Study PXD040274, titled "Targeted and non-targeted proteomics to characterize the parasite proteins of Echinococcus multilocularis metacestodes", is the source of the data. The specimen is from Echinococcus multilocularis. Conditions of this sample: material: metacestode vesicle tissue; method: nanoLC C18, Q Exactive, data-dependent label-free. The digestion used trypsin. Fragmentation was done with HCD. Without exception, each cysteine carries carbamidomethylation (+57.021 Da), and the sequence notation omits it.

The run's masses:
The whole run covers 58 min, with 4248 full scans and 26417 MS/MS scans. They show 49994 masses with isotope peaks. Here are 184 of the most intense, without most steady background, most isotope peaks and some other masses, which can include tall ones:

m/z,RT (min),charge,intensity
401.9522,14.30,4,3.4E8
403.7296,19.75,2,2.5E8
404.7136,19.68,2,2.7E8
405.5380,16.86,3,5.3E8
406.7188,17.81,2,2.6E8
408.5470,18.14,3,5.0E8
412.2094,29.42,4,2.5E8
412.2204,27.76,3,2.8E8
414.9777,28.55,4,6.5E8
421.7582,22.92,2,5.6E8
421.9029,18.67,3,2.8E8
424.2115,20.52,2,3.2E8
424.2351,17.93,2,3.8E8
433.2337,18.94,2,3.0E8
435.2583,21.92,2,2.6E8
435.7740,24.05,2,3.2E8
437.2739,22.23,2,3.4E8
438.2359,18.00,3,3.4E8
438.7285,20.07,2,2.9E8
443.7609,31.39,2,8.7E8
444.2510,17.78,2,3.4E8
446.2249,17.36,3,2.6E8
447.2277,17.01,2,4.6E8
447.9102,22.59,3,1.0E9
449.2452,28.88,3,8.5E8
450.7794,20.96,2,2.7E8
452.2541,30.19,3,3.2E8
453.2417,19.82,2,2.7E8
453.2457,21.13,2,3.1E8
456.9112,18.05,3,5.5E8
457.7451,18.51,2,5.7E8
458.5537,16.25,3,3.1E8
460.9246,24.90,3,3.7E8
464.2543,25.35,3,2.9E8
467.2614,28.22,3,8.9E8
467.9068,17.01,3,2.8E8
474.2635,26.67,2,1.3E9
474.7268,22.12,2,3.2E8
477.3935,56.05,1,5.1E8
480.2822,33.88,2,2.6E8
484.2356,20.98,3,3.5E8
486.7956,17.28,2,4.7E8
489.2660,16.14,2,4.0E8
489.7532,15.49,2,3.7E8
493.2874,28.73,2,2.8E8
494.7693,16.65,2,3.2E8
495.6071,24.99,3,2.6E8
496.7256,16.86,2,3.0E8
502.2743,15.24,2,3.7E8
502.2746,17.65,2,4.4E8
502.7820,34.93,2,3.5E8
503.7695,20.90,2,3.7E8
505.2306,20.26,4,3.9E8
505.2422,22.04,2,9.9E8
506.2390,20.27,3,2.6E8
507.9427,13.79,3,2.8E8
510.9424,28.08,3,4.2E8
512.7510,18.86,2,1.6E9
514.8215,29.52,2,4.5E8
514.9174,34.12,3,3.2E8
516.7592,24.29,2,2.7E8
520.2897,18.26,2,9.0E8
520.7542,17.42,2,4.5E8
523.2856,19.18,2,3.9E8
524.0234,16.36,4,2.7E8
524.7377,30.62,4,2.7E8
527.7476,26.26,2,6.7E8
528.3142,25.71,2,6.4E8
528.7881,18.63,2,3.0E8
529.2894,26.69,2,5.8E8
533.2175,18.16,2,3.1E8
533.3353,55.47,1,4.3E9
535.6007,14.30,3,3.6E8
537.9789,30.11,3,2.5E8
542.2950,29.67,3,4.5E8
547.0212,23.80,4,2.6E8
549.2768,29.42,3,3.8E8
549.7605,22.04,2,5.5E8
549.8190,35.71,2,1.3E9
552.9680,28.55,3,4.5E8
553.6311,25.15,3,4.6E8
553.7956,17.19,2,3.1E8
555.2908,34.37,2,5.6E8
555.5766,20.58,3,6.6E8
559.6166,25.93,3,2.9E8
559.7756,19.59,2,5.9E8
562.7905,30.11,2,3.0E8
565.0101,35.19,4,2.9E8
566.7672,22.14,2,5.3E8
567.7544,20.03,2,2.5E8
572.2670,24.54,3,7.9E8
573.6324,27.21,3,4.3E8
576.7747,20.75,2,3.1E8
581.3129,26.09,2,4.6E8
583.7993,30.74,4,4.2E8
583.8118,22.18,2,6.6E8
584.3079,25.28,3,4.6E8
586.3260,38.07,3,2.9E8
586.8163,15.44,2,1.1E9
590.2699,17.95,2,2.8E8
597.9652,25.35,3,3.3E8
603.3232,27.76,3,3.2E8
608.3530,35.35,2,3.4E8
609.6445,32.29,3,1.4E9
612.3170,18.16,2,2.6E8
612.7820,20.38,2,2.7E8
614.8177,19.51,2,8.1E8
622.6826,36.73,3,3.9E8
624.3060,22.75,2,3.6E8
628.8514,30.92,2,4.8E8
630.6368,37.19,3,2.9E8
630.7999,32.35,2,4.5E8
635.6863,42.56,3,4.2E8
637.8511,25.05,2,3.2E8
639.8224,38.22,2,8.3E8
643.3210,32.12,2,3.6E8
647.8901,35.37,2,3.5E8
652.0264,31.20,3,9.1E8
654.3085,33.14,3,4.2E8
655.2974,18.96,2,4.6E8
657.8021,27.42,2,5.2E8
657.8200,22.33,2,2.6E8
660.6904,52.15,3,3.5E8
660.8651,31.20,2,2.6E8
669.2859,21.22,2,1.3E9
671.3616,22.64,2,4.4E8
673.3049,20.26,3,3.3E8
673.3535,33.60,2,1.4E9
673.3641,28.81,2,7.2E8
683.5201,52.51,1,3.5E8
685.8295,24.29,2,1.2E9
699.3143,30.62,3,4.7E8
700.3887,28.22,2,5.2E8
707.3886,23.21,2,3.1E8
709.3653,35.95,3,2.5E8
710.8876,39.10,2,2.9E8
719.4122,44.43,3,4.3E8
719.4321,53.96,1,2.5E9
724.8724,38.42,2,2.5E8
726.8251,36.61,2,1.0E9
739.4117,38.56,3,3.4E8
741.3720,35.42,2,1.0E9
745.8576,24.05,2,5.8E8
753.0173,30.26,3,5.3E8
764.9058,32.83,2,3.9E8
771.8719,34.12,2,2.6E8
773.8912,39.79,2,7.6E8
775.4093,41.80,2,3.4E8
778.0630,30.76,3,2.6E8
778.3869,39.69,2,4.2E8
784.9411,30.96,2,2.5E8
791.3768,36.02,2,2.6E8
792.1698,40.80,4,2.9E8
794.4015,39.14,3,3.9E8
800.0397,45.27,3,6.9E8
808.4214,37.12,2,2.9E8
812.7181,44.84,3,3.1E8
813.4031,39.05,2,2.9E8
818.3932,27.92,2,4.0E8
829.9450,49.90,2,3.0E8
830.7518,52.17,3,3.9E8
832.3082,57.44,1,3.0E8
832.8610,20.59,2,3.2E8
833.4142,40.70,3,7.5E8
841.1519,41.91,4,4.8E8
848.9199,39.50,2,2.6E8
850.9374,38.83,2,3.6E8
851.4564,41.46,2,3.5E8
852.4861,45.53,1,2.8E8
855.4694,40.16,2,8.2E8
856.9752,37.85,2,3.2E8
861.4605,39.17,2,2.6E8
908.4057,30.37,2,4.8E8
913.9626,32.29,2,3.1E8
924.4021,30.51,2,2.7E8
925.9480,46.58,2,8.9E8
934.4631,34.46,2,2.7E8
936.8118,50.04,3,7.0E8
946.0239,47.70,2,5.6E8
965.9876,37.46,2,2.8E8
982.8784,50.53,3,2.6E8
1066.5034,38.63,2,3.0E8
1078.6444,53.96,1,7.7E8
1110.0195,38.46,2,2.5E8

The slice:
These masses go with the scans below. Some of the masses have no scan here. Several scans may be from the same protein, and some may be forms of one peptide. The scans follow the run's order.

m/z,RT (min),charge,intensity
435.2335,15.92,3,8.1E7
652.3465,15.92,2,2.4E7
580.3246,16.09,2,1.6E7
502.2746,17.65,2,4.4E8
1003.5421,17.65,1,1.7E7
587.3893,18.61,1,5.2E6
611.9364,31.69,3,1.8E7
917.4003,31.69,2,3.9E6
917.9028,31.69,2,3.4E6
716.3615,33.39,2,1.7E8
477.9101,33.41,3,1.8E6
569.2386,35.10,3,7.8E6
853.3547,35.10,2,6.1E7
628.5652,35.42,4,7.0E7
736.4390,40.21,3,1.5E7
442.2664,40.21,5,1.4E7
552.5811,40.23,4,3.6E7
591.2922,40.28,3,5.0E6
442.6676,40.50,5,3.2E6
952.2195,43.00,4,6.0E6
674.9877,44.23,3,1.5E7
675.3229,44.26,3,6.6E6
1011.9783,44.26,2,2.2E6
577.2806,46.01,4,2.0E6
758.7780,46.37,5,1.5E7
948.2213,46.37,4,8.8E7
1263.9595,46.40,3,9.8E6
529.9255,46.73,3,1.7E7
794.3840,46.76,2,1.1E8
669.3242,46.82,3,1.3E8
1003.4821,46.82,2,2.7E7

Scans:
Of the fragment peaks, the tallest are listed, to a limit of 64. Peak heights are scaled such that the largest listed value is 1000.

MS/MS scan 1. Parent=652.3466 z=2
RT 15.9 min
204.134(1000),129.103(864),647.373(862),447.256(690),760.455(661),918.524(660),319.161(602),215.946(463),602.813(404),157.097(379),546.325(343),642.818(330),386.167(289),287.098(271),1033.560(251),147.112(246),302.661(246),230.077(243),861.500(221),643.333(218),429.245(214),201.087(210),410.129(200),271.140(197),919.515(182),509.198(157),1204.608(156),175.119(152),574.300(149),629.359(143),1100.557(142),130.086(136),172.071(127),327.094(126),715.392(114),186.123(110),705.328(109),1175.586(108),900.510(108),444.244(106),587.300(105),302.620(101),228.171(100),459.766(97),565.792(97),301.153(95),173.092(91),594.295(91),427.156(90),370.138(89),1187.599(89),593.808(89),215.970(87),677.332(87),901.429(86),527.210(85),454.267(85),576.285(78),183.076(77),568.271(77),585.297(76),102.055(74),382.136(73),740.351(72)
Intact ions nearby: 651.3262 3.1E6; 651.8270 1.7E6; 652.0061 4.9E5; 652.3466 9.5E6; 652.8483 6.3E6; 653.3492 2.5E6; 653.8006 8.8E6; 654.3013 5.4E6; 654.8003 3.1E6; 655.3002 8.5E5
Candidate: VGNDGTITVKDGK (99%)
Source protein: Heat shock protein 60 (EmuJ_001190900, A0A068XUP7)
Peak labels: y1 at 147.112; y2 at 204.134; y3 at 319.161; y4 at 447.256; y5 at 546.325; y6 at 647.373; y7 at 760.455; y8 at 861.500; y9 at 918.524; y9^2 at 459.766; y10 at 1033.560; y11^2 at 574.300; y12 at 1204.608; y12^2 at 602.813; b2 at 157.097; b3 at 271.140; b4 at 386.167; b11 at 1100.557; y1-NH3 at 130.086; y2-H2O at 186.123; y3-H2O at 301.153; y4-H2O at 429.245; y6-H2O at 629.359; y9-H2O at 900.510; y11-NH3^2 at 565.792; y12-NH3 at 1187.599; y12-H2O^2 at 593.808; y12-NH3^2 at 594.295; b6-NH3 at 527.210; b8-H2O at 740.351; a2 at 129.103; int(GN) at 172.071; int(VK) at 228.171; int(ND) at 230.077; int(GND) at 287.098; int(TVKD) at 444.244

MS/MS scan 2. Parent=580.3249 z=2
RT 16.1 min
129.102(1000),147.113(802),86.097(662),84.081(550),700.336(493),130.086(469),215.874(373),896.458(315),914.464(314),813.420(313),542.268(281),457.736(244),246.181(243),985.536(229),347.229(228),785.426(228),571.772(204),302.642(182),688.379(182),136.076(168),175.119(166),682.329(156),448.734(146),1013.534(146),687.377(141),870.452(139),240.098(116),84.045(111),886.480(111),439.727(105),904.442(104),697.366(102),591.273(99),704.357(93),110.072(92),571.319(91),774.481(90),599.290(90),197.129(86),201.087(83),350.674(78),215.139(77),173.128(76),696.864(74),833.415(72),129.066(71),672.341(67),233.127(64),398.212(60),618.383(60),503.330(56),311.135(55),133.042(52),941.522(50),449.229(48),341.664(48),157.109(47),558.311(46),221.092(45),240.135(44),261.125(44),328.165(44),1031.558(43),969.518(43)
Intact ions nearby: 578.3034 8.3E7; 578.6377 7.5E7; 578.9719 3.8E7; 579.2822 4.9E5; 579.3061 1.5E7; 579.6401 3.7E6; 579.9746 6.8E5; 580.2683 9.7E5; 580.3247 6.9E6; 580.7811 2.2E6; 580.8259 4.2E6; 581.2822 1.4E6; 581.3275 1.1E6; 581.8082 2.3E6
Candidate: RVGNDGTITVK (99%)
Source protein: Heat shock protein 60 (EmuJ_001190900, A0A068XUP7)
Peak labels: y1 at 147.113; y2 at 246.181; y3 at 347.229; y6 at 618.383; b5 at 542.268; b6 at 599.290; b7 at 700.336; b7^2 at 350.674; b8 at 813.420; b9 at 914.464; b9^2 at 457.736; b10 at 1013.534; y1-H2O at 129.102; y1-NH3 at 130.086; y10-H2O at 985.536; b7-H2O at 682.329; b7-H2O^2 at 341.664; b8-H2O^2 at 398.212; b9-H2O at 896.458; b9-H2O^2 at 448.734; b9-NH3^2 at 449.229; a7 at 672.341; a8 at 785.426; p-H2O^2 at 571.319; int(TI-H2O) at 197.129; int(TI) at 215.139; imm K-NH3 at 84.081; imm L/I at 86.097

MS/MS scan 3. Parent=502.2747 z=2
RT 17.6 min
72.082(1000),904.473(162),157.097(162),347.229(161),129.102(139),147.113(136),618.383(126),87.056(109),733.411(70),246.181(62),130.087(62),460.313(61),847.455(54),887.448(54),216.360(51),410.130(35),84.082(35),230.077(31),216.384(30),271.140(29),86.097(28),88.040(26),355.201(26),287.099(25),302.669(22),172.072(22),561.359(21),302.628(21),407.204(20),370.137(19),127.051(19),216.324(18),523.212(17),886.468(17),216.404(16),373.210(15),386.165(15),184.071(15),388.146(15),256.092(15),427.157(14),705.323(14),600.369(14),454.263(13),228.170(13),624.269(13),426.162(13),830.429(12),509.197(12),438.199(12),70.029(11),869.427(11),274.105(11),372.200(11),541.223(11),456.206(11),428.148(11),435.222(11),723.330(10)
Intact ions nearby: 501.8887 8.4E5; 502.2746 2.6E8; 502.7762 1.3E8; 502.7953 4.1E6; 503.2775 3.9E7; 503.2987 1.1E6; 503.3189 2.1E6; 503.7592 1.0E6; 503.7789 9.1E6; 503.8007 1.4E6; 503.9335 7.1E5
Relative to scan 2, the neutral mass is about 156.10 Da lighter. Shared peaks include scan 2's y1, y2, y3 and y6. Moved by the same mass: that scan's b5 to 386.165 (b4 here).
Candidate: VGNDGTITVK (99%)
Source protein: Heat shock protein 60 (EmuJ_001190900, A0A068XUP7)
Peak labels: y1 at 147.113; y2 at 246.181; y3 at 347.229; y4 at 460.313; y5 at 561.359; y6 at 618.383; y7 at 733.411; y8 at 847.455; y9 at 904.473; b2 at 157.097; b3 at 271.140; b4 at 386.165; y1-NH3 at 130.087; y2-H2O at 228.170; y6-H2O at 600.369; y8-NH3 at 830.429; y9-H2O at 886.468; y9-NH3 at 887.448; b5-NH3 at 426.162; a2 at 129.102; int(GN) at 172.072; int(ND) at 230.077; int(DGT-H2O) at 256.092; int(DGT) at 274.105; int(GND) at 287.099; int(GTIT) at 373.210; int(NDGT) at 388.146; imm V at 72.082; imm K-NH3 at 84.082; imm L/I at 86.097; imm N at 87.056; imm D at 88.040

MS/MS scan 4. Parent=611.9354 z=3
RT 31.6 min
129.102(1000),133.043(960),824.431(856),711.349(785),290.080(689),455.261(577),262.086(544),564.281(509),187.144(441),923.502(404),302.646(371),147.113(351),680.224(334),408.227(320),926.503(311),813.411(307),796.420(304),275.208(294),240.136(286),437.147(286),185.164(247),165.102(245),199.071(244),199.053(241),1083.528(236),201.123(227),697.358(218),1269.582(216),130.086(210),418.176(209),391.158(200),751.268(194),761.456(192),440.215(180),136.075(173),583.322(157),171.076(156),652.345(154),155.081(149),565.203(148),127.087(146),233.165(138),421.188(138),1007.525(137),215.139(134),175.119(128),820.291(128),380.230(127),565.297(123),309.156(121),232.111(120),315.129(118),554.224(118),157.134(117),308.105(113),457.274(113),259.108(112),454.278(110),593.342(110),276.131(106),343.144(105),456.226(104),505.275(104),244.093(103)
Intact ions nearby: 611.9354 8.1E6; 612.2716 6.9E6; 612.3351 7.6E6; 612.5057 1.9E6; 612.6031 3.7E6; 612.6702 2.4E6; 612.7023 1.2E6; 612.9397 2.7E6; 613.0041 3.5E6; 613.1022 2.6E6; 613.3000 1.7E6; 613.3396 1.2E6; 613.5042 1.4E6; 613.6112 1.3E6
Candidate: CEFQDACVLFCEKK (99%)
Source protein: Heat shock protein 60 (EmuJ_001190900, A0A068XUP7)
Peak labels: y1 at 147.113; y2 at 275.208; y4 at 564.281; y5 at 711.349; y6 at 824.431; y7 at 923.502; y8 at 1083.528; y10 at 1269.582; b2 at 290.080; b3 at 437.147; b4 at 565.203; b5 at 680.224; b6 at 751.268; y1-H2O at 129.102; y1-NH3 at 130.086; a1 at 133.043; a2 at 262.086; int(QD) at 244.093; int(FQ) at 276.131; int(FC) at 308.105; int(QDA) at 315.129; int(FQD) at 391.158; int(CEK) at 418.176; int(LFC) at 421.188
Likely co-fragmented peptide: DLKPENVLLTEEGHIK, 3+, precursor 612.34. Ions: y4 at 454.278; y5 at 583.322; b7 at 796.420; y7 at 813.411

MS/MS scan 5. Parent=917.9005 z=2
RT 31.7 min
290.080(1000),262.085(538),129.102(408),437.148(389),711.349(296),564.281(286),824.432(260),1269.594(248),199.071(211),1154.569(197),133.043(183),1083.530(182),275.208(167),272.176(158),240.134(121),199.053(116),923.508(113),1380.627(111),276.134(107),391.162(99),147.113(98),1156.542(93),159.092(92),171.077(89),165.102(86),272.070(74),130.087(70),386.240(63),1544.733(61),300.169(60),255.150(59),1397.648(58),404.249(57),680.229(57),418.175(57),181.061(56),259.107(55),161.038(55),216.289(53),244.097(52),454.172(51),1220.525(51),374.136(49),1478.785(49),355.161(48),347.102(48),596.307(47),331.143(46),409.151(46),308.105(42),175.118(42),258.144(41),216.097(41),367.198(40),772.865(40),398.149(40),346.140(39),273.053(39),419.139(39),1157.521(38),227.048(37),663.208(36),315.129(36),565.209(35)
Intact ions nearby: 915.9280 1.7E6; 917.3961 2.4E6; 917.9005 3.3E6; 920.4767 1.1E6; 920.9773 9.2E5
Candidate: CEFQDACVLFCEKK isolated at M+1 (99%)
Source protein: Heat shock protein 60 (EmuJ_001190900, A0A068XUP7)
Peak labels: y1 at 147.113; y2 at 275.208; y3 at 404.249; y4 at 564.281; y5 at 711.349; y6 at 824.432; y7 at 923.508; y8 at 1083.530; y9 at 1154.569; y10 at 1269.594; y11 at 1397.648; y12 at 1544.733; y12^2 at 772.865; b2 at 290.080; b3 at 437.148; b4 at 565.209; b5 at 680.229; y1-H2O at 129.102; y1-NH3 at 130.087; y3-H2O at 386.240; y11-NH3 at 1380.627; b2-H2O at 272.070; b3-H2O at 419.139; b5-NH3 at 663.208; a1 at 133.043; a2 at 262.085; a3 at 409.151; int(EK-H2O) at 240.134; int(EK) at 258.144; int(FQ) at 276.134; int(FC) at 308.105; int(QDA) at 315.129; int(ACV) at 331.143; int(DAC) at 347.102; int(FQD) at 391.162; int(CEK) at 418.175

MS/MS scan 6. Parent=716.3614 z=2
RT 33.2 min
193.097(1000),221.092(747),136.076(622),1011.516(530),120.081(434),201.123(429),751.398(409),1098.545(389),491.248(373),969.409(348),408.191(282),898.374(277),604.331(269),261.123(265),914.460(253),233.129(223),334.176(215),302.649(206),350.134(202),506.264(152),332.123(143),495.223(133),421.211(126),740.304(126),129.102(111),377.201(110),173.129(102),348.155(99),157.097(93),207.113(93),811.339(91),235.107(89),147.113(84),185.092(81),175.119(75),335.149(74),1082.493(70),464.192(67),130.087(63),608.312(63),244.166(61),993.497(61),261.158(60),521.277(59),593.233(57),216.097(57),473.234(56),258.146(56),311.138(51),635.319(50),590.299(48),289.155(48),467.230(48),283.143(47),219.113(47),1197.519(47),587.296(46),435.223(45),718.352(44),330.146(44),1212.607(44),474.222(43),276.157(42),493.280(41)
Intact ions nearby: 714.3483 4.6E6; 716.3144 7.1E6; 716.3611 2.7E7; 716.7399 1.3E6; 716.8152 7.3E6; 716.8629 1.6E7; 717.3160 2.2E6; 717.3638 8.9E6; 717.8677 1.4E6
Candidate: GYISPYFINTEK (99%)
Source protein: Heat shock protein 60 (EmuJ_001190900, A0A068XUP7)
Peak labels: y1 at 147.113; y2 at 276.157; y3 at 377.201; y4 at 491.248; y5 at 604.331; y6 at 751.398; y7 at 914.460; y8 at 1011.516; y8^2 at 506.264; y9 at 1098.545; b2 at 221.092; b3 at 334.176; b4 at 421.211; y1-H2O at 129.102; y1-NH3 at 130.087; y2-H2O at 258.146; y4-H2O at 473.234; y4-NH3 at 474.222; y8-H2O at 993.497; a2 at 193.097; int(SP-CO) at 157.097; int(IS-CO) at 173.129; int(SP) at 185.092; int(IS) at 201.123; int(NT) at 216.097; int(PY-CO) at 233.129; int(PY) at 261.123; int(FI) at 261.158; int(YF-CO) at 283.143; int(YF) at 311.138; int(SPY-H2O) at 330.146; int(SPY) at 348.155; int(PYF) at 408.191; int(SPYF) at 495.223; int(PYFI) at 521.277; int(PYFIN) at 635.319; imm F at 120.081; imm Y at 136.076
Likely co-fragmented peptide: FSDIASAFEECR, 2+, precursor 716.31. Ions: y1 at 175.119; b2 at 235.107; y2 at 335.149; b3 at 350.134; y3 at 464.192; y4 at 593.233; y5 at 740.304; y6 at 811.339; y7 at 898.374; y8 at 969.409; y9 at 1082.493; y10 at 1197.519

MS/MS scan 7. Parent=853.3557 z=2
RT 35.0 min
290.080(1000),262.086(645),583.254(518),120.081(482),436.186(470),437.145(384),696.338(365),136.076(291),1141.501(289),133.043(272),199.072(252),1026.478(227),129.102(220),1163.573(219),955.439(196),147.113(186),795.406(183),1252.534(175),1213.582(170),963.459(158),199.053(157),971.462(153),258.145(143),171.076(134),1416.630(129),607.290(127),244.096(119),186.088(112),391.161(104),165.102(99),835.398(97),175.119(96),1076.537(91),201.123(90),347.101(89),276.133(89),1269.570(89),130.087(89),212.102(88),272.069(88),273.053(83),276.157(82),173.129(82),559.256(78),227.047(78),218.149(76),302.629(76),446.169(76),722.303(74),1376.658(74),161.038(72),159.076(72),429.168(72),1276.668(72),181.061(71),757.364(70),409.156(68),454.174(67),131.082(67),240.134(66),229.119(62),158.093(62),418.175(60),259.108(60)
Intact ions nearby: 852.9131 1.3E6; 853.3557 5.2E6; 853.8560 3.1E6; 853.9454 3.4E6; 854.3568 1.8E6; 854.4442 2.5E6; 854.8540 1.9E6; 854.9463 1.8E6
Compared with scan 4, the neutral mass is about 128.09 Da lighter. The peaks in common include scan 4's b2, b3 and y1. Shifted by that mass: that scan's y4 to 436.186 (y3 here), y5 to 583.254 (y4 here), y6 to 696.338 (y5 here), y7 to 795.406 (y6 here), y8 to 955.439 (y7 here).
Candidate: CEFQDACVLFCEK (99%)
Source protein: Heat shock protein 60 (EmuJ_001190900, A0A068XUP7)
Peak labels: y1 at 147.113; y2 at 276.157; y3 at 436.186; y4 at 583.254; y5 at 696.338; y6 at 795.406; y7 at 955.439; y8 at 1026.478; y9 at 1141.501; y10 at 1269.570; y11 at 1416.630; b2 at 290.080; b3 at 437.145; y1-H2O at 129.102; y1-NH3 at 130.087; y2-H2O at 258.145; y3-H2O at 418.175; b2-H2O at 272.069; a1 at 133.043; a2 at 262.086; a3 at 409.156; int(FQ) at 276.133; int(DAC) at 347.101; int(FQD) at 391.161; int(DACV) at 446.169; imm F at 120.081
Likely co-fragmented peptide: NANELSIQLDTMAER, 2+, precursor 852.91. Ions: y1 at 175.119; b2 at 186.088; y5 at 607.290; y7 at 835.398; y8 at 963.459; y9 at 1076.537; y10 at 1163.573

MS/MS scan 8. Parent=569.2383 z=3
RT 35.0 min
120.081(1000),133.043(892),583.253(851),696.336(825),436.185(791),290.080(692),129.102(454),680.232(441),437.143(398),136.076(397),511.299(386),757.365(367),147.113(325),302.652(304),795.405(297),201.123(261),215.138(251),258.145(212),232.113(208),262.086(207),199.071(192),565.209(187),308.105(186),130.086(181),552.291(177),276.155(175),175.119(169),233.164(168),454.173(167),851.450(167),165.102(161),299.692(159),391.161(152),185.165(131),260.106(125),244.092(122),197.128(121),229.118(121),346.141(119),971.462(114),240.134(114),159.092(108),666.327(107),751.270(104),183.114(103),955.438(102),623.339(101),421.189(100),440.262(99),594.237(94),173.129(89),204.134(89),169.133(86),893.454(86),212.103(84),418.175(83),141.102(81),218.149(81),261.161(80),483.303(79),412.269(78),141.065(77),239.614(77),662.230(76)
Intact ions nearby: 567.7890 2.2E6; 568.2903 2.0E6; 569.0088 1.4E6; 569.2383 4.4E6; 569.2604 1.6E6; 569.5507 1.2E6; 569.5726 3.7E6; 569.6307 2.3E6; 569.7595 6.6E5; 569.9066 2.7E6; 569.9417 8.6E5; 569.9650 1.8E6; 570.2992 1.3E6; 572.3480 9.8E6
The same neutral mass as scan 7, in a different charge state and at about the same time. Shared peaks include that scan's b3, y1, y2, y3, y4, y5, y6 and y7.
Candidate: CEFQDACVLFCEK (99%)
Source protein: Heat shock protein 60 (EmuJ_001190900, A0A068XUP7)
Peak labels: y1 at 147.113; y2 at 276.155; y3 at 436.185; y4 at 583.253; y5 at 696.336; y6 at 795.405; y7 at 955.438; b2 at 290.080; b3 at 437.143; b4 at 565.209; b5 at 680.232; b6 at 751.270; y1-H2O at 129.102; y1-NH3 at 130.086; y2-H2O at 258.145; y3-H2O at 418.175; a1 at 133.043; a2 at 262.086; int(CV-CO) at 232.113; int(LF-CO) at 233.164; int(QD) at 244.092; int(CV) at 260.106; int(LF) at 261.161; int(FC) at 308.105; int(FQD) at 391.161; int(LFC) at 421.189; imm F at 120.081
Likely co-fragmented peptide: RSPVAMDVDIEYLAK, 3+, precursor 569.63. Ions: y2 at 218.149; b4 at 440.262; b5 at 511.299; y5 at 623.339; b7 at 757.365; y7 at 851.450; b9 at 971.462

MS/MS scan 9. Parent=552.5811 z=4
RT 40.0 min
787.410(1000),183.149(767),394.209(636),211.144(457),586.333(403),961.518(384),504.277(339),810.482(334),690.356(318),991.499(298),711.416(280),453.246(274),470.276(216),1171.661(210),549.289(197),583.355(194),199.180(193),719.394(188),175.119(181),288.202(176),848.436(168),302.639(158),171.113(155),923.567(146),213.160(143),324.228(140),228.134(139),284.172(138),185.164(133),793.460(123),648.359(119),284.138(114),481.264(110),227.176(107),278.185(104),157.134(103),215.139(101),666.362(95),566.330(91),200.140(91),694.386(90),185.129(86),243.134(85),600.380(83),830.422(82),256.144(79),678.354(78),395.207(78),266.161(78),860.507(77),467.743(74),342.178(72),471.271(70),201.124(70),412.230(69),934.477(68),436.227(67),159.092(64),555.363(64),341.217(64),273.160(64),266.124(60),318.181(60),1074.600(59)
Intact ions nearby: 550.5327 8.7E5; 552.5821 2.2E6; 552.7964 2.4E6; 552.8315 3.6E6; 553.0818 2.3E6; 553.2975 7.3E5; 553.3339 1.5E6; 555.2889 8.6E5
Candidate: KINNIQVIIPILEAVHQHK (99%)
Source protein: Heat shock protein 60 (EmuJ_001190900, A0A068XUP7)
Peak labels: y2 at 284.172; y3 at 412.230; y4 at 549.289; y5 at 648.359; y6 at 719.394; y7 at 848.436; y8 at 961.518; y8^2 at 481.264; y9 at 1074.600; y10 at 1171.661; y10^2 at 586.333; b4 at 470.276; b5 at 583.355; b6 at 711.416; b7 at 810.482; b8 at 923.567; y2-H2O at 266.161; y3-NH3 at 395.207; y7-H2O at 830.422; y15-H2O^2 at 860.507; b4-NH3 at 453.246; b5-NH3 at 566.330; b6-NH3 at 694.386; b7-NH3 at 793.460; a5 at 555.363; int(IIP) at 324.228; int(IQV) at 341.217; int(INN) at 342.178; int(AVHQ) at 436.227

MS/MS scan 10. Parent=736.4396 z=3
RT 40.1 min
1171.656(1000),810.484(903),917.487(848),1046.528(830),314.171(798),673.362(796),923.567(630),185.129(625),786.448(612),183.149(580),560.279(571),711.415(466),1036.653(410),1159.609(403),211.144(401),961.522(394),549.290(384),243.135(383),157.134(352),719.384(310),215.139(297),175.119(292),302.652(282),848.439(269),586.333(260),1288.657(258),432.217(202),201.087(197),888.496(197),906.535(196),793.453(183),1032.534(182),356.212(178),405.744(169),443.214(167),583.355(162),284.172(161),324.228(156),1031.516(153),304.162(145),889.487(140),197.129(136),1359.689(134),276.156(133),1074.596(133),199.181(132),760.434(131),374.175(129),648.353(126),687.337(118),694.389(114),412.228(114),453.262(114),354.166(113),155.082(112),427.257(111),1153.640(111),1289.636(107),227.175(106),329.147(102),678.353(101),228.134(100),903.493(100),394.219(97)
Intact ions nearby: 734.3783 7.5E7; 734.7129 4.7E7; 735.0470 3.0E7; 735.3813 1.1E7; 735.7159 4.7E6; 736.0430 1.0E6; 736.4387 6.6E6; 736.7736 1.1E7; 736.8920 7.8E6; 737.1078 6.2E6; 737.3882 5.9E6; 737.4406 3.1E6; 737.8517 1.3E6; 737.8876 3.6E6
Same neutral mass as scan 9, in a different charge state and at about the same time. Shared peaks include that scan's y3, y4, y5, y7, y8, y9, y10 and y10^2.
Candidate: KINNIQVIIPILEAVHQHK (99%)
Source protein: Heat shock protein 60 (EmuJ_001190900, A0A068XUP7)
Peak labels: y2 at 284.172; y3 at 412.228; y4 at 549.290; y5 at 648.353; y7 at 848.439; y8 at 961.522; y9 at 1074.596; y10 at 1171.656; y10^2 at 586.333; b5 at 583.355; b6 at 711.415; b6^2 at 356.212; b7 at 810.484; b7^2 at 405.744; b8 at 923.567; b9 at 1036.653; y3-H2O at 394.219; y10-H2O at 1153.640; b6-NH3 at 694.389; b7-NH3 at 793.453; b8-NH3 at 906.535; int(IIP) at 324.228
Likely co-fragmented peptide: IAELEMLLQQER, 2+, precursor 736.89. Ions: y1 at 175.119; b2 at 185.129; y2 at 304.162; b3 at 314.171; b4 at 427.257; y3 at 432.217; y4 at 560.279; y5 at 673.362; b6 at 687.337; y6 at 786.448; y7 at 917.487; y8 at 1046.528; y9 at 1159.609; y10 at 1288.657; y11 at 1359.689

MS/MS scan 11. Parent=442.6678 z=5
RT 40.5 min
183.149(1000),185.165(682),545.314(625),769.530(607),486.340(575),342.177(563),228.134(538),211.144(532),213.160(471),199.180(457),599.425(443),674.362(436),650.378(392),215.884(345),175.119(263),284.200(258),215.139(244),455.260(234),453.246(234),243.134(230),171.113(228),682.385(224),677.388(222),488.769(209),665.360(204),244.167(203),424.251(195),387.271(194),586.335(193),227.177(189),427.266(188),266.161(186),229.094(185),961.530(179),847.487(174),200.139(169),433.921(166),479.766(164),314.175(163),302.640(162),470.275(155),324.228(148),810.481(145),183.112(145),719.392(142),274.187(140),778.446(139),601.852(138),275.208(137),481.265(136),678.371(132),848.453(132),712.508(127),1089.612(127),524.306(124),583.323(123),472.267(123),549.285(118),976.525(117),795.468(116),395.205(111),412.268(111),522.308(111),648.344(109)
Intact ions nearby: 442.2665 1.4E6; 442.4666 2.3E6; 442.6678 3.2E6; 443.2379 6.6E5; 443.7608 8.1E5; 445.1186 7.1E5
Candidate: no confident match

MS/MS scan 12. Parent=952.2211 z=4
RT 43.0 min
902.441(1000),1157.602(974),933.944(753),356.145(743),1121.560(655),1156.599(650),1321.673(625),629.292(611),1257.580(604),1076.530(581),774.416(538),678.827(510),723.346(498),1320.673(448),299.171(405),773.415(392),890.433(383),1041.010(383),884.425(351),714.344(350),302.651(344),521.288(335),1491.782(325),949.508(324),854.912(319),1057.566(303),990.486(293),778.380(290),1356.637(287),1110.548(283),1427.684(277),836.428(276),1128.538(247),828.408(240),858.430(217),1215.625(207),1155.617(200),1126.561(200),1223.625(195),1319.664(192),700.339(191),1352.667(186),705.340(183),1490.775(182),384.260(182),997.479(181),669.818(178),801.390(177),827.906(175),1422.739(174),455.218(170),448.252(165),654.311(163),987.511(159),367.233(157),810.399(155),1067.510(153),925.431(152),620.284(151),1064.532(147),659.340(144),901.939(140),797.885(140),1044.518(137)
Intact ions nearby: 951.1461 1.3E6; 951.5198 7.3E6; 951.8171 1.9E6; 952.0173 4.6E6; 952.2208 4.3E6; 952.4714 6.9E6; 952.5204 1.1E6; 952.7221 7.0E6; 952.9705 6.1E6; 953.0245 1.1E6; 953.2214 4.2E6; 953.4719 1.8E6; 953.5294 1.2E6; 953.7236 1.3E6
Candidate: EMSRPVTTPEEVAQVATISANGDTSIGDLISDAM[+15.9949]KR (99%)
Source protein: Heat shock protein 60 (EmuJ_001190900, A0A068XUP7)
Peak labels: y4 at 521.288; y6 at 723.346; y7 at 836.428; y8 at 949.508; y9 at 1064.532; y10 at 1121.560; y12 at 1321.673; y13 at 1422.739; y15^2 at 797.885; y16^2 at 854.912; y17^2 at 890.433; y18^2 at 933.944; y19^2 at 990.486; y20^2 at 1041.010; y21^2 at 1076.530; b6 at 700.339; b7 at 801.390; b8 at 902.441; b10 at 1128.538; b11 at 1257.580; b11^2 at 629.292; b12 at 1356.637; b12^2 at 678.827; b13 at 1427.684; b13^2 at 714.344; b14^2 at 778.380; b15^2 at 827.906; y6-H2O at 705.340; y10-CH4SO at 1057.566; y17-CH4SO^2 at 858.430; y18-NH3^2 at 925.431; y21-H2O^2 at 1067.510; b8-H2O at 884.425; b11-H2O^2 at 620.284; b12-H2O^2 at 669.818; b22-NH3^2 at 1126.561; int(VAQ) at 299.171; int(PEE) at 356.145; int(PEEVAQ) at 654.311; b15^2 13C at 828.408

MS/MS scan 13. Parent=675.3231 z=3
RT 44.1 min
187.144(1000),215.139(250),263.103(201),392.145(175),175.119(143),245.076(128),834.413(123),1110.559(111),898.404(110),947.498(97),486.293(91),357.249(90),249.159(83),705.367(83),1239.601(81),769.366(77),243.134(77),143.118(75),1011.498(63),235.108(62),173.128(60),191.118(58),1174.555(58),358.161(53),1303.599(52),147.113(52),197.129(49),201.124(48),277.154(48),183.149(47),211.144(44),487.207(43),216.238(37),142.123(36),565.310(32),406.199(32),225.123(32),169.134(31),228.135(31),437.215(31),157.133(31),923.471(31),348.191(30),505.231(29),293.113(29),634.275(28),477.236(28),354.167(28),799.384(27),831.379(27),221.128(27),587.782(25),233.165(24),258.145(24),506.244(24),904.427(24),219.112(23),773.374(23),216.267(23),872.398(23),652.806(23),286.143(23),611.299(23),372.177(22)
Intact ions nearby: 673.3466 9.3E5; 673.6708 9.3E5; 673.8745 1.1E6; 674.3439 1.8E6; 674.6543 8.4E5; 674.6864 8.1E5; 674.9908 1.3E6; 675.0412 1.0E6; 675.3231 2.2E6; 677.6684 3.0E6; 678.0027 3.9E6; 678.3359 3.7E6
Candidate: TLFDEIEYIEGM[+15.9949]KFDR isolated at M+2 (99%)
Source protein: Heat shock protein 60 (EmuJ_001190900, A0A068XUP7)
Peak labels: y1 at 175.119; y3 at 437.215; y3^2 at 219.112; y4 at 565.310; y6 at 769.366; y7 at 898.404; y8 at 1011.498; y8^2 at 506.244; y9 at 1174.555; y9^2 at 587.782; y10 at 1303.599; y12^2 at 773.374; b2 at 215.139; b4 at 477.236; y6-CH4SO at 705.367; y7-CH4SO at 834.413; y8-CH4SO at 947.498; y9-CH4SO at 1110.559; y10-CH4SO at 1239.601; b2-H2O at 197.129; a2 at 187.144; int(EI-H2O) at 225.123; int(FD-CO) at 235.108; int(EI) at 243.134; int(DE) at 245.076; int(YI-CO) at 249.159; int(FD) at 263.103; int(YI) at 277.154; int(EY) at 293.113; int(EIE-H2O) at 354.167; int(DEI) at 358.161; int(EIE) at 372.177; int(FDE) at 392.145; int(IEY) at 406.199; int(DEIE) at 487.207; int(LFDE) at 505.231

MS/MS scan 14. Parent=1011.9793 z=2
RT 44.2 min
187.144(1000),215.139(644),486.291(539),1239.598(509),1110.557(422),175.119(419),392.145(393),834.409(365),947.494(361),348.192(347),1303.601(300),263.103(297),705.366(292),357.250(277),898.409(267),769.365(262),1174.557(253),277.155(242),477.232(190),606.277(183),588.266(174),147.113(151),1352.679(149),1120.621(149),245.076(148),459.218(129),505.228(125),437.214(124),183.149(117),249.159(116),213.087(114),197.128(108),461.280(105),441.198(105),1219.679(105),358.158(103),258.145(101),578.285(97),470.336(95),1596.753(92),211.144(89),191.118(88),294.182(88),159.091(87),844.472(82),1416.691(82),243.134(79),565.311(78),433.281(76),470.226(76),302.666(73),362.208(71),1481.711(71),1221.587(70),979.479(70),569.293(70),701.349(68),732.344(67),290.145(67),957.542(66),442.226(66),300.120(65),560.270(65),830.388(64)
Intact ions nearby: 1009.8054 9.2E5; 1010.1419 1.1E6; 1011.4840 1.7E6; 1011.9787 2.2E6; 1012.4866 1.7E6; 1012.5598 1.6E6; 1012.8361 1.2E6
Candidate: TLFDEIEYIEGM[+15.9949]KFDR isolated at M+1 (99%)
Source protein: Heat shock protein 60 (EmuJ_001190900, A0A068XUP7)
Peak labels: y1 at 175.119; y2 at 290.145; y3 at 437.214; y4 at 565.311; y6 at 769.365; y7 at 898.409; y9 at 1174.557; y10 at 1303.601; y11 at 1416.691; b2 at 215.139; b3 at 362.208; b4 at 477.232; b5 at 606.277; y6-CH4SO at 705.366; y7-CH4SO at 834.409; y8-CH4SO at 947.494; y9-CH4SO at 1110.557; y10-CH4SO at 1239.598; y11-CH4SO at 1352.679; y13-CH4SO at 1596.753; b2-H2O at 197.128; b5-H2O at 588.266; b6-H2O at 701.349; b7-H2O at 830.388; a2 at 187.144; a5 at 578.285; p-CH4SO^2 at 979.479; int(DEI) at 358.158; int(FDE) at 392.145; int(LFDE) at 505.228

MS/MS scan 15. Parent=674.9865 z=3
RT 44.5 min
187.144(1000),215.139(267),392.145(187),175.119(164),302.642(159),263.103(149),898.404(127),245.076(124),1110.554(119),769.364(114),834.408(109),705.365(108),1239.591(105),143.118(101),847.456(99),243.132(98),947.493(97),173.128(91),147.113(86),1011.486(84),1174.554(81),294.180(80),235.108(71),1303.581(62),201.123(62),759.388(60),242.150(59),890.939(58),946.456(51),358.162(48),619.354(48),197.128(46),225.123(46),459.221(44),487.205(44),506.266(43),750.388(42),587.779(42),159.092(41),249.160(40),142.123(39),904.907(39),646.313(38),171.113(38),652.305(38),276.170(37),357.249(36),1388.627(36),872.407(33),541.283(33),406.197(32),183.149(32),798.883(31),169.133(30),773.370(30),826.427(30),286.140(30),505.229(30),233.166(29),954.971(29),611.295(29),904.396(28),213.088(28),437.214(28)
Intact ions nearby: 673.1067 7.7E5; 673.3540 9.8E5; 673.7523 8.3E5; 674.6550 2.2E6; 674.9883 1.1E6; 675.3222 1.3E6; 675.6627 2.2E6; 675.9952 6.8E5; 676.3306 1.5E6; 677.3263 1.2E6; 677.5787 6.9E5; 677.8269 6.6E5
Candidate: TLFDEIEYIEGM[+15.9949]KFDR isolated at M+1 (99%)
Source protein: Heat shock protein 60 (EmuJ_001190900, A0A068XUP7)
Peak labels: y1 at 175.119; y3 at 437.214; y6 at 769.364; y7 at 898.404; y9 at 1174.554; y9^2 at 587.779; y10 at 1303.581; y10^2 at 652.305; y12^2 at 773.370; b2 at 215.139; b8 at 1011.486; y6-CH4SO at 705.365; y7-CH4SO at 834.408; y8-CH4SO at 947.493; y9-CH4SO at 1110.554; y10-CH4SO at 1239.591; b2-H2O at 197.128; b4-H2O at 459.221; a2 at 187.144; int(EI-H2O) at 225.123; int(FD-CO) at 235.108; int(EI) at 243.132; int(DE) at 245.076; int(FD) at 263.103; int(KF) at 276.170; int(DEI) at 358.162; int(FDE) at 392.145; int(IEY) at 406.197; int(DEIE) at 487.205; int(LFDE) at 505.229

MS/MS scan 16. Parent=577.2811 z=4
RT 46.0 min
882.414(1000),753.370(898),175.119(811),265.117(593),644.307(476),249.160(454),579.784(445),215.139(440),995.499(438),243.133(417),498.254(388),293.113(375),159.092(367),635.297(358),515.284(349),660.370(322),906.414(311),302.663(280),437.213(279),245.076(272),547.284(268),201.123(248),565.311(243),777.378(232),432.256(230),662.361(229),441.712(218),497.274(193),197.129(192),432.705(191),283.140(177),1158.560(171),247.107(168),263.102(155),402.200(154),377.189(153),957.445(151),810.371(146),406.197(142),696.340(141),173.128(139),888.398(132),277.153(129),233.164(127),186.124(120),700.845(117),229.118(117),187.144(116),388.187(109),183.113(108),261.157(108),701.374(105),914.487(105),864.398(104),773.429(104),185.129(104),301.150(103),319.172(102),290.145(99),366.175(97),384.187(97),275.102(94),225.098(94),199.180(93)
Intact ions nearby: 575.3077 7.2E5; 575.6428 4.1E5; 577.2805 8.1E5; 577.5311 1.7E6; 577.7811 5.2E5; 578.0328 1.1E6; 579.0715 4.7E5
Candidate: DGKTLFDEIEYIEGMKFDR (99%)
Source protein: Heat shock protein 60 (EmuJ_001190900, A0A068XUP7)
Peak labels: y1 at 175.119; y2 at 290.145; y3 at 437.213; y4 at 565.311; y5 at 696.340; y6 at 753.370; y6^2 at 377.189; y7 at 882.414; y7^2 at 441.712; y8 at 995.499; y8^2 at 498.254; y9 at 1158.560; y9^2 at 579.784; y10^2 at 644.307; y11^2 at 700.845; b3 at 301.150; b4 at 402.200; b5 at 515.284; b7 at 777.378; b8 at 906.414; y7-H2O at 864.398; y7-H2O^2 at 432.705; y10-H2O^2 at 635.297; b3-H2O at 283.140; b4-H2O at 384.187; b5-H2O at 497.274; b8-H2O at 888.398; int(GK) at 186.124; int(TL-CO) at 187.144; int(TL-H2O) at 197.129; int(TL) at 215.139; int(LF-CO) at 233.164; int(EI) at 243.133; int(DE) at 245.076; int(YI-CO) at 249.160; int(LF) at 261.157; int(FD) at 263.102; int(EY-CO) at 265.117; int(EY-H2O) at 275.102; int(YI) at 277.153; int(EY) at 293.113; int(IEY-H2O) at 388.187; int(IEY) at 406.197

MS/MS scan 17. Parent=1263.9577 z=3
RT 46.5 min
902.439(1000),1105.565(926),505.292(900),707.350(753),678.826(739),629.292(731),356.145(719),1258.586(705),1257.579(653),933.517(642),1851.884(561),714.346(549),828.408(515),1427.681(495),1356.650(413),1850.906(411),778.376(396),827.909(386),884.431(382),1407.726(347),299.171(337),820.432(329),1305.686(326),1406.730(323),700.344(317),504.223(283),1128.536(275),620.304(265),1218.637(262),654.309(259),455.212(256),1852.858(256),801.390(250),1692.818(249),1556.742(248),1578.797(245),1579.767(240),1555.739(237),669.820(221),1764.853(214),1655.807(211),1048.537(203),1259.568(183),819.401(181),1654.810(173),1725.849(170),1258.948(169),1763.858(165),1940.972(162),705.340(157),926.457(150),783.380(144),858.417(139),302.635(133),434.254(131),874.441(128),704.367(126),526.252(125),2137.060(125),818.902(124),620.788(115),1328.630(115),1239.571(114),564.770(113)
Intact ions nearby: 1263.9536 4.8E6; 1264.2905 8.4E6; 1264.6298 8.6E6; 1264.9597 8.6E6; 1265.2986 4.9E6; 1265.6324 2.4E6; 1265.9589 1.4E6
Compared with scan 12, the neutral mass is about 16.00 Da lighter. Recurring here: scan 12's b11, b11^2, b12, b12^2, b13, b13^2, b14^2 and b15^2. Moved by the same mass: scan 12's y4 to 505.292, y6 to 707.350, y7 to 820.432, y8 to 933.517, y9 to 1048.537.
Candidate: EMSRPVTTPEEVAQVATISANGDTSIGDLISDAMKR (99%)
Source protein: Heat shock protein 60 (EmuJ_001190900, A0A068XUP7)
Peak labels: y3 at 434.254; y4 at 505.292; y6 at 707.350; y7 at 820.432; y8 at 933.517; y9 at 1048.537; y10 at 1105.565; y12 at 1305.686; y13 at 1406.730; y16 at 1692.818; y17 at 1763.858; y18 at 1850.906; b4 at 504.223; b6 at 700.344; b7 at 801.390; b8 at 902.439; b10 at 1128.536; b10^2 at 564.770; b11 at 1257.579; b11^2 at 629.292; b12 at 1356.650; b12^2 at 678.826; b13 at 1427.681; b13^2 at 714.346; b14 at 1555.739; b14^2 at 778.376; b15 at 1654.810; b15^2 at 827.909; b16 at 1725.849; b7-H2O at 783.380; b8-H2O at 884.431; b11-H2O at 1239.571; b12-H2O^2 at 669.820; b13-H2O^2 at 705.340; b15-H2O^2 at 818.902; b15-NH3^2 at 819.401; a8 at 874.441; int(VAQ) at 299.171; int(PEE) at 356.145; int(PEEV) at 455.212; int(PEEVA) at 526.252; int(PEEVAQ) at 654.309; b15^2 13C at 828.408; b11 13C at 1258.586; y13 13C at 1407.726; b14 13C at 1556.742; b15 13C at 1655.807; y17 13C at 1764.853

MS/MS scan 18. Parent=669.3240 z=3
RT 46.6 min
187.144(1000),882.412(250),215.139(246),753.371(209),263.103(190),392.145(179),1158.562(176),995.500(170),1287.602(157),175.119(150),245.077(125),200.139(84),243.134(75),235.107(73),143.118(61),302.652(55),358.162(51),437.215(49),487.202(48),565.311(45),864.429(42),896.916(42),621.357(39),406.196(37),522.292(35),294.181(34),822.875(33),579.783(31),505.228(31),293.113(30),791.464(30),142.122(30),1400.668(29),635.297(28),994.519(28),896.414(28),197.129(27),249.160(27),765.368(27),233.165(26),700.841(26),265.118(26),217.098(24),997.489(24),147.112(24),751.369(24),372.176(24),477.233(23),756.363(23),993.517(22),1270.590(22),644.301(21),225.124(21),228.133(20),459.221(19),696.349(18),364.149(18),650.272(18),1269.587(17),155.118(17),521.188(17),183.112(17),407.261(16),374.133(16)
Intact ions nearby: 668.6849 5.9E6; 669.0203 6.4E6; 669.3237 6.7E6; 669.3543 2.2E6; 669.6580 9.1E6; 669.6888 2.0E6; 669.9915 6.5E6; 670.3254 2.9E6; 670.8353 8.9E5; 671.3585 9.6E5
Compared with scan 16, this peptide measures about 300.15 Da lighter. Shared peaks include scan 16's y5, y6, y7, y8, y9, y9^2, y10^2 and y11^2. Moved by the same mass: that scan's b5 to 215.139 (b2 here), b7 to 477.233 (b4 here).
Candidate: TLFDEIEYIEGMKFDR (99%)
Source protein: Heat shock protein 60 (EmuJ_001190900, A0A068XUP7)
Peak labels: y1 at 175.119; y3 at 437.215; y4 at 565.311; y5 at 696.349; y6 at 753.371; y7 at 882.412; y8 at 995.500; y9 at 1158.562; y9^2 at 579.783; y10 at 1287.602; y10^2 at 644.301; y11 at 1400.668; y11^2 at 700.841; y12^2 at 765.368; y13^2 at 822.875; y14^2 at 896.414; b2 at 215.139; b4 at 477.233; y10-H2O at 1269.587; y10-NH3 at 1270.590; y10-H2O^2 at 635.297; y12-H2O^2 at 756.363; b2-H2O at 197.129; b4-H2O at 459.221; a2 at 187.144; int(EI-H2O) at 225.124; int(FD-CO) at 235.107; int(EI) at 243.134; int(DE) at 245.077; int(FD) at 263.103; int(EY-CO) at 265.118; int(EY) at 293.113; int(DEI) at 358.162; int(EIE) at 372.176; int(FDE-H2O) at 374.133; int(FDE) at 392.145; int(IEY) at 406.196; int(DEIE) at 487.202; int(LFDE) at 505.228; y14^2 13C at 896.916
Likely co-fragmented peptide: NLGVHTELFSDGLVDLFK, 3+, precursor 668.69. Ions: y1 at 147.112; b2 at 228.133; y2 at 294.181; y4 at 522.292; y5 at 621.357; b7 at 751.369; y7 at 791.464; y9 at 993.517

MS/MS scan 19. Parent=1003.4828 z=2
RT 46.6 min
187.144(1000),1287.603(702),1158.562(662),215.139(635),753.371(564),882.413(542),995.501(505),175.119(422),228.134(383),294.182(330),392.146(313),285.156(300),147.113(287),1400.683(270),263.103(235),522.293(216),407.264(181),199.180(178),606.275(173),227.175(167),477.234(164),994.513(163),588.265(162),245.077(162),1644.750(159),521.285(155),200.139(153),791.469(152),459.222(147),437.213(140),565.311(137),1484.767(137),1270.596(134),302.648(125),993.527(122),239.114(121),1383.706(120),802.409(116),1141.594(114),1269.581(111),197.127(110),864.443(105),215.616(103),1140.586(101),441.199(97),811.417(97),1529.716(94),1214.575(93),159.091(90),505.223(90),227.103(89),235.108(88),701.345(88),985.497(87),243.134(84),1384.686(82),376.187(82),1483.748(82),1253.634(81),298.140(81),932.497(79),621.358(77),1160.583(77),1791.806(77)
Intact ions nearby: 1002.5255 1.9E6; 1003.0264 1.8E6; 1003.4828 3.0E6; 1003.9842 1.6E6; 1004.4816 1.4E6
The same neutral mass as scan 18, at another charge and at about the same time. Recurring here: scan 18's y3, y4, y6, y7, y8, y9, y10 and y11.
Candidate: TLFDEIEYIEGMKFDR (99%)
Source protein: Heat shock protein 60 (EmuJ_001190900, A0A068XUP7)
Peak labels: y1 at 175.119; y3 at 437.213; y4 at 565.311; y6 at 753.371; y7 at 882.413; y8 at 995.501; y9 at 1158.562; y10 at 1287.603; y11 at 1400.683; y12 at 1529.716; y13 at 1644.750; b2 at 215.139; b4 at 477.234; b5 at 606.275; y10-H2O at 1269.581; b2-H2O at 197.127; b4-H2O at 459.222; b5-H2O at 588.265; b6-H2O at 701.345; a2 at 187.144; int(FD-CO) at 235.108; int(EI) at 243.134; int(DE) at 245.077; int(FD) at 263.103; int(LFD) at 376.187; int(FDE) at 392.146
Likely co-fragmented peptide: NLGVHTELFSDGLVDLFK, 2+, precursor 1002.53. Ions: y1 at 147.113; b2 at 228.134; b3 at 285.156; y2 at 294.182; y3 at 407.264; b5 at 521.285; y4 at 522.293; y5 at 621.358; y7 at 791.469; y9 at 993.527; y10 at 1140.586; b12 at 1270.596

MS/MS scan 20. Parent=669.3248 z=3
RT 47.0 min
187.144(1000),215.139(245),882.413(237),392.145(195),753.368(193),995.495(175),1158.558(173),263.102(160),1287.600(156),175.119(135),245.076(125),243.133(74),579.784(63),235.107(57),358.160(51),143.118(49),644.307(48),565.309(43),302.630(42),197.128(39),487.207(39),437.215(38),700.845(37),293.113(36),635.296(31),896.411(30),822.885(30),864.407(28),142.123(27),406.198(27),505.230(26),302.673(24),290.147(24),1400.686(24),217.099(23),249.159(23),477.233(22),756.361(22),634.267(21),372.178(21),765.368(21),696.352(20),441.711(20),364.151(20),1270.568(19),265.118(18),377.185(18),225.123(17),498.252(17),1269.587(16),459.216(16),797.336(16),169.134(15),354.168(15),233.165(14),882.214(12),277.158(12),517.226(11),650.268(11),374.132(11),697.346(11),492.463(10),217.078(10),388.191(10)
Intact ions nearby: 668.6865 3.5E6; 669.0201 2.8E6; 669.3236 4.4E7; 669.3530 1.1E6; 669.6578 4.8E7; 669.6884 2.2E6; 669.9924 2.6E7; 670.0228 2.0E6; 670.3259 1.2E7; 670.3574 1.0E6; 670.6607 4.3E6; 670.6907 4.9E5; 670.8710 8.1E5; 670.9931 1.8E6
The same neutral mass as scan 19, at another charge and at about the same time. Recurring here: that scan's y3, y4, y6, y7, y8, y9, y10 and y11.
Candidate: TLFDEIEYIEGMKFDR (99%)
Source protein: Heat shock protein 60 (EmuJ_001190900, A0A068XUP7)
Peak labels: y1 at 175.119; y2 at 290.147; y3 at 437.215; y4 at 565.309; y5 at 696.352; y6 at 753.368; y6^2 at 377.185; y7 at 882.413; y7^2 at 441.711; y8 at 995.495; y8^2 at 498.252; y9 at 1158.558; y9^2 at 579.784; y10 at 1287.600; y10^2 at 644.307; y11 at 1400.686; y11^2 at 700.845; y12^2 at 765.368; y13^2 at 822.885; y14^2 at 896.411; b2 at 215.139; b4 at 477.233; y7-H2O at 864.407; y10-H2O at 1269.587; y10-NH3 at 1270.568; y10-H2O^2 at 635.296; y12-H2O^2 at 756.361; b2-H2O at 197.128; a2 at 187.144; int(EI-H2O) at 225.123; int(FD-CO) at 235.107; int(EI) at 243.133; int(DE) at 245.076; int(FD) at 263.102; int(EY-CO) at 265.118; int(EY) at 293.113; int(EIE-H2O) at 354.168; int(DEI) at 358.160; int(EIE) at 372.178; int(FDE-H2O) at 374.132; int(FDE) at 392.145; int(IEY) at 406.198; int(LFDE) at 505.230

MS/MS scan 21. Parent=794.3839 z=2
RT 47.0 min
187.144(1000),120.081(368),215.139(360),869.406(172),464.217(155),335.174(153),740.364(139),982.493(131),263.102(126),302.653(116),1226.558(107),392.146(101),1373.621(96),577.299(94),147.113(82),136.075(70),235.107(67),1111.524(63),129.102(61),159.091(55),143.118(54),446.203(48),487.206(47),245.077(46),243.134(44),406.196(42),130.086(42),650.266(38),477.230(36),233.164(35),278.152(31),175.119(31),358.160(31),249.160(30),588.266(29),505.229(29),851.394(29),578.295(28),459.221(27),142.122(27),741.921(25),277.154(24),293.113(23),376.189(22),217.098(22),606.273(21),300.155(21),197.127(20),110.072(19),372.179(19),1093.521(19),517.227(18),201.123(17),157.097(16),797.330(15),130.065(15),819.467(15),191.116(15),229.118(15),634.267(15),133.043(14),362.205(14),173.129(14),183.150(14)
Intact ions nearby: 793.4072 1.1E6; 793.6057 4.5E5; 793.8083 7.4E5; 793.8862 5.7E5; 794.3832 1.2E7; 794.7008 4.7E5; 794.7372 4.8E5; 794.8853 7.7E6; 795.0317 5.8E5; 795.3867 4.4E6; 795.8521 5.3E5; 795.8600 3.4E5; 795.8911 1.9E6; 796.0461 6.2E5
Against scan 18, this peptide measures about 418.20 Da lighter. Shared peaks include scan 18's b2 and b4. Shifted by that mass: that scan's y4 to 147.113 (y1 here), y5 to 278.152 (y2 here), y6 to 335.174 (y3 here), y7 to 464.217 (y4 here), y8 to 577.299 (y5 here).
Candidate: TLFDEIEYIEGMK (99%)
Source protein: Heat shock protein 60 (EmuJ_001190900, A0A068XUP7)
Peak labels: y1 at 147.113; y2 at 278.152; y3 at 335.174; y4 at 464.217; y5 at 577.299; y6 at 740.364; y7 at 869.406; y8 at 982.493; y9 at 1111.524; y10 at 1226.558; y11 at 1373.621; b2 at 215.139; b3 at 362.205; b4 at 477.230; b5 at 606.273; y1-H2O at 129.102; y1-NH3 at 130.086; y4-H2O at 446.203; y7-H2O at 851.394; y9-H2O at 1093.521; b2-H2O at 197.127; b4-H2O at 459.221; b5-H2O at 588.266; a2 at 187.144; int(FD-CO) at 235.107; int(EI) at 243.134; int(DE) at 245.077; int(YI-CO) at 249.160; int(FD) at 263.102; int(YI) at 277.154; int(EY) at 293.113; int(IEG) at 300.155; int(DEI) at 358.160; int(LFD) at 376.189; int(FDE) at 392.146; int(IEY) at 406.196; int(LFDE) at 505.229; imm F at 120.081; imm Y at 136.075

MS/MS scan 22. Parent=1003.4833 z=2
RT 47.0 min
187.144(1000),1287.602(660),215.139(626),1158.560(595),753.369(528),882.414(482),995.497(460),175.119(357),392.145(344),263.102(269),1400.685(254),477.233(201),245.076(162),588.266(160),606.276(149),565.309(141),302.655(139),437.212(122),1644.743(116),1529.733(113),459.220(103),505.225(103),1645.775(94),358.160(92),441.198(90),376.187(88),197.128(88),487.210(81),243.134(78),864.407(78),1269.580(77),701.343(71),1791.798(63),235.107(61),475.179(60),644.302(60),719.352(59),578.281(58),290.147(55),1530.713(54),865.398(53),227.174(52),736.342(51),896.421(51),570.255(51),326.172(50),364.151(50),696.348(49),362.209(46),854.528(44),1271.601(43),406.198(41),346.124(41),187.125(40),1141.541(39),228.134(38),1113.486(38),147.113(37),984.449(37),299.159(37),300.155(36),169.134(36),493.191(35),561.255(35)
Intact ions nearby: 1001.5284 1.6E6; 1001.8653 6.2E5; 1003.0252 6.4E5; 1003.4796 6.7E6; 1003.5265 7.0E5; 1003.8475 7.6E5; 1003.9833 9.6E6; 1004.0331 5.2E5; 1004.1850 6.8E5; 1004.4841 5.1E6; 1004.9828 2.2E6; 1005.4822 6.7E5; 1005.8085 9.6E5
The same neutral mass as scan 20, at another charge and at about the same time. Shared peaks include scan 20's y6, y7, y8, y9, y10, y10^2, y11 and y14^2.
Candidate: TLFDEIEYIEGMKFDR (99%)
Source protein: Heat shock protein 60 (EmuJ_001190900, A0A068XUP7)
Peak labels: y1 at 175.119; y2 at 290.147; y3 at 437.212; y4 at 565.309; y5 at 696.348; y6 at 753.369; y7 at 882.414; y8 at 995.497; y9 at 1158.560; y10 at 1287.602; y10^2 at 644.302; y11 at 1400.685; y12 at 1529.733; y13 at 1644.743; y14^2 at 896.421; b2 at 215.139; b3 at 362.209; b4 at 477.233; b5 at 606.276; y6-NH3 at 736.342; y7-H2O at 864.407; y9-NH3 at 1141.541; y10-H2O at 1269.580; b2-H2O at 197.128; b4-H2O at 459.220; b5-H2O at 588.266; b6-H2O at 701.343; a2 at 187.144; a5 at 578.281; int(FD-CO) at 235.107; int(EI) at 243.134; int(DE) at 245.076; int(FD) at 263.102; int(IEG) at 300.155; int(DEI) at 358.160; int(LFD) at 376.187; int(FDE) at 392.145; int(IEY) at 406.198; int(LFDE) at 505.225

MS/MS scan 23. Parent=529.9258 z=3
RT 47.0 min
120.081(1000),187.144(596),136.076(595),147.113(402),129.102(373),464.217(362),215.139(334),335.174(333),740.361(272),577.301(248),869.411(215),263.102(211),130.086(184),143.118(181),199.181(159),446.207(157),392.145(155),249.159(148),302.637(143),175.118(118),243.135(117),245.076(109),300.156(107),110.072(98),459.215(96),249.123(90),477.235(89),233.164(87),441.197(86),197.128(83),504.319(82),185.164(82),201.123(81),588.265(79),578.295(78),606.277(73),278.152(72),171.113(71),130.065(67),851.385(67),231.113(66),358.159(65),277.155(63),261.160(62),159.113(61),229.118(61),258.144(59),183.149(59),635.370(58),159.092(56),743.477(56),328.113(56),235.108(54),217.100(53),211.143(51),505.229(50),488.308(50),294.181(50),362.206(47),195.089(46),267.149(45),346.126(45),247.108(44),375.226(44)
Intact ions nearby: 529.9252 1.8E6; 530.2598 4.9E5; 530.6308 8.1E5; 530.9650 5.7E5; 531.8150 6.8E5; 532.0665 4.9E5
Same neutral mass as scan 21, in a different charge state and at about the same time. The peaks in common include that scan's b5, y1, y2, y3, y4, y5, y6 and y7.
Candidate: TLFDEIEYIEGMK (99%)
Source protein: Heat shock protein 60 (EmuJ_001190900, A0A068XUP7)
Peak labels: y1 at 147.113; y2 at 278.152; y3 at 335.174; y4 at 464.217; y5 at 577.301; y6 at 740.361; y7 at 869.411; b2 at 215.139; b3 at 362.206; b4 at 477.235; b5 at 606.277; y1-H2O at 129.102; y1-NH3 at 130.086; y4-H2O at 446.207; y7-H2O at 851.385; b2-H2O at 197.128; b5-H2O at 588.265; a2 at 187.144; int(LF-CO) at 233.164; int(FD-CO) at 235.108; int(EI) at 243.135; int(DE) at 245.076; int(YI-CO) at 249.159; int(LF) at 261.160; int(FD) at 263.102; int(YI) at 277.155; int(IEG) at 300.156; int(DEI) at 358.159; int(FDE) at 392.145; int(LFDE) at 505.229; imm F at 120.081; imm Y at 136.076

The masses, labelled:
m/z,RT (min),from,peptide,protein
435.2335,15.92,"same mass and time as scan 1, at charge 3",VGNDGTITVKDGK,Heat shock protein 60 (A0A068XUP7)
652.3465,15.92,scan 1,VGNDGTITVKDGK,Heat shock protein 60 (A0A068XUP7)
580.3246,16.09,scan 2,RVGNDGTITVK,Heat shock protein 60 (A0A068XUP7)
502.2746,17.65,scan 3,VGNDGTITVK,Heat shock protein 60 (A0A068XUP7)
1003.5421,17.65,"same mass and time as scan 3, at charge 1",VGNDGTITVK,Heat shock protein 60 (A0A068XUP7)
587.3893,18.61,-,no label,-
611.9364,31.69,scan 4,CEFQDACVLFCEKK,Heat shock protein 60 (A0A068XUP7)
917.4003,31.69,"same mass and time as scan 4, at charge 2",CEFQDACVLFCEKK,Heat shock protein 60 (A0A068XUP7)
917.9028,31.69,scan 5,CEFQDACVLFCEKK isolated at M+1,Heat shock protein 60 (A0A068XUP7)
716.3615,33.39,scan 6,GYISPYFINTEK,Heat shock protein 60 (A0A068XUP7)
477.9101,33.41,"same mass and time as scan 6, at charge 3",GYISPYFINTEK,Heat shock protein 60 (A0A068XUP7)
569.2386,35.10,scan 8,CEFQDACVLFCEK,Heat shock protein 60 (A0A068XUP7)
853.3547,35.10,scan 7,CEFQDACVLFCEK,Heat shock protein 60 (A0A068XUP7)
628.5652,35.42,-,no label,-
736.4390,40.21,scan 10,KINNIQVIIPILEAVHQHK,Heat shock protein 60 (A0A068XUP7)
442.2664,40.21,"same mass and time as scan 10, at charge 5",KINNIQVIIPILEAVHQHK,Heat shock protein 60 (A0A068XUP7)
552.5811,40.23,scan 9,KINNIQVIIPILEAVHQHK,Heat shock protein 60 (A0A068XUP7)
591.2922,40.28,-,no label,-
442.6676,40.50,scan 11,no label,-
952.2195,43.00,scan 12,EMSRPVTTPEEVAQVATISANGDTSIGDLISDAM[+15.9949]KR,Heat shock protein 60 (A0A068XUP7)
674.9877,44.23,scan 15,TLFDEIEYIEGM[+15.9949]KFDR isolated at M+1,Heat shock protein 60 (A0A068XUP7)
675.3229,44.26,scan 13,TLFDEIEYIEGM[+15.9949]KFDR isolated at M+2,Heat shock protein 60 (A0A068XUP7)
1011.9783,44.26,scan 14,TLFDEIEYIEGM[+15.9949]KFDR isolated at M+1,Heat shock protein 60 (A0A068XUP7)
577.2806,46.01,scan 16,DGKTLFDEIEYIEGMKFDR,Heat shock protein 60 (A0A068XUP7)
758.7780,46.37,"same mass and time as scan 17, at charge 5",EMSRPVTTPEEVAQVATISANGDTSIGDLISDAMKR,Heat shock protein 60 (A0A068XUP7)
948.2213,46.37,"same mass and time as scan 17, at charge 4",EMSRPVTTPEEVAQVATISANGDTSIGDLISDAMKR,Heat shock protein 60 (A0A068XUP7)
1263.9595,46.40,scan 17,EMSRPVTTPEEVAQVATISANGDTSIGDLISDAMKR,Heat shock protein 60 (A0A068XUP7)
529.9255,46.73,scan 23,TLFDEIEYIEGMK,Heat shock protein 60 (A0A068XUP7)
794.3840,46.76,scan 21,TLFDEIEYIEGMK,Heat shock protein 60 (A0A068XUP7)
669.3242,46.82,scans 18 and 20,TLFDEIEYIEGMKFDR,Heat shock protein 60 (A0A068XUP7)
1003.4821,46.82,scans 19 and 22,TLFDEIEYIEGMKFDR,Heat shock protein 60 (A0A068XUP7)

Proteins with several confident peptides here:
- Scans 1, 2, 3, 4, 5, 6, 7, 8, 9, 10, 12, 13, 14, 15, 16, 17, 18, 19, 20, 21, 22 and 23: 11 peptides of Heat shock protein 60 (EmuJ_001190900, A0A068XUP7). These scans cover residues 153-229 and 233-264 of its 568 residues.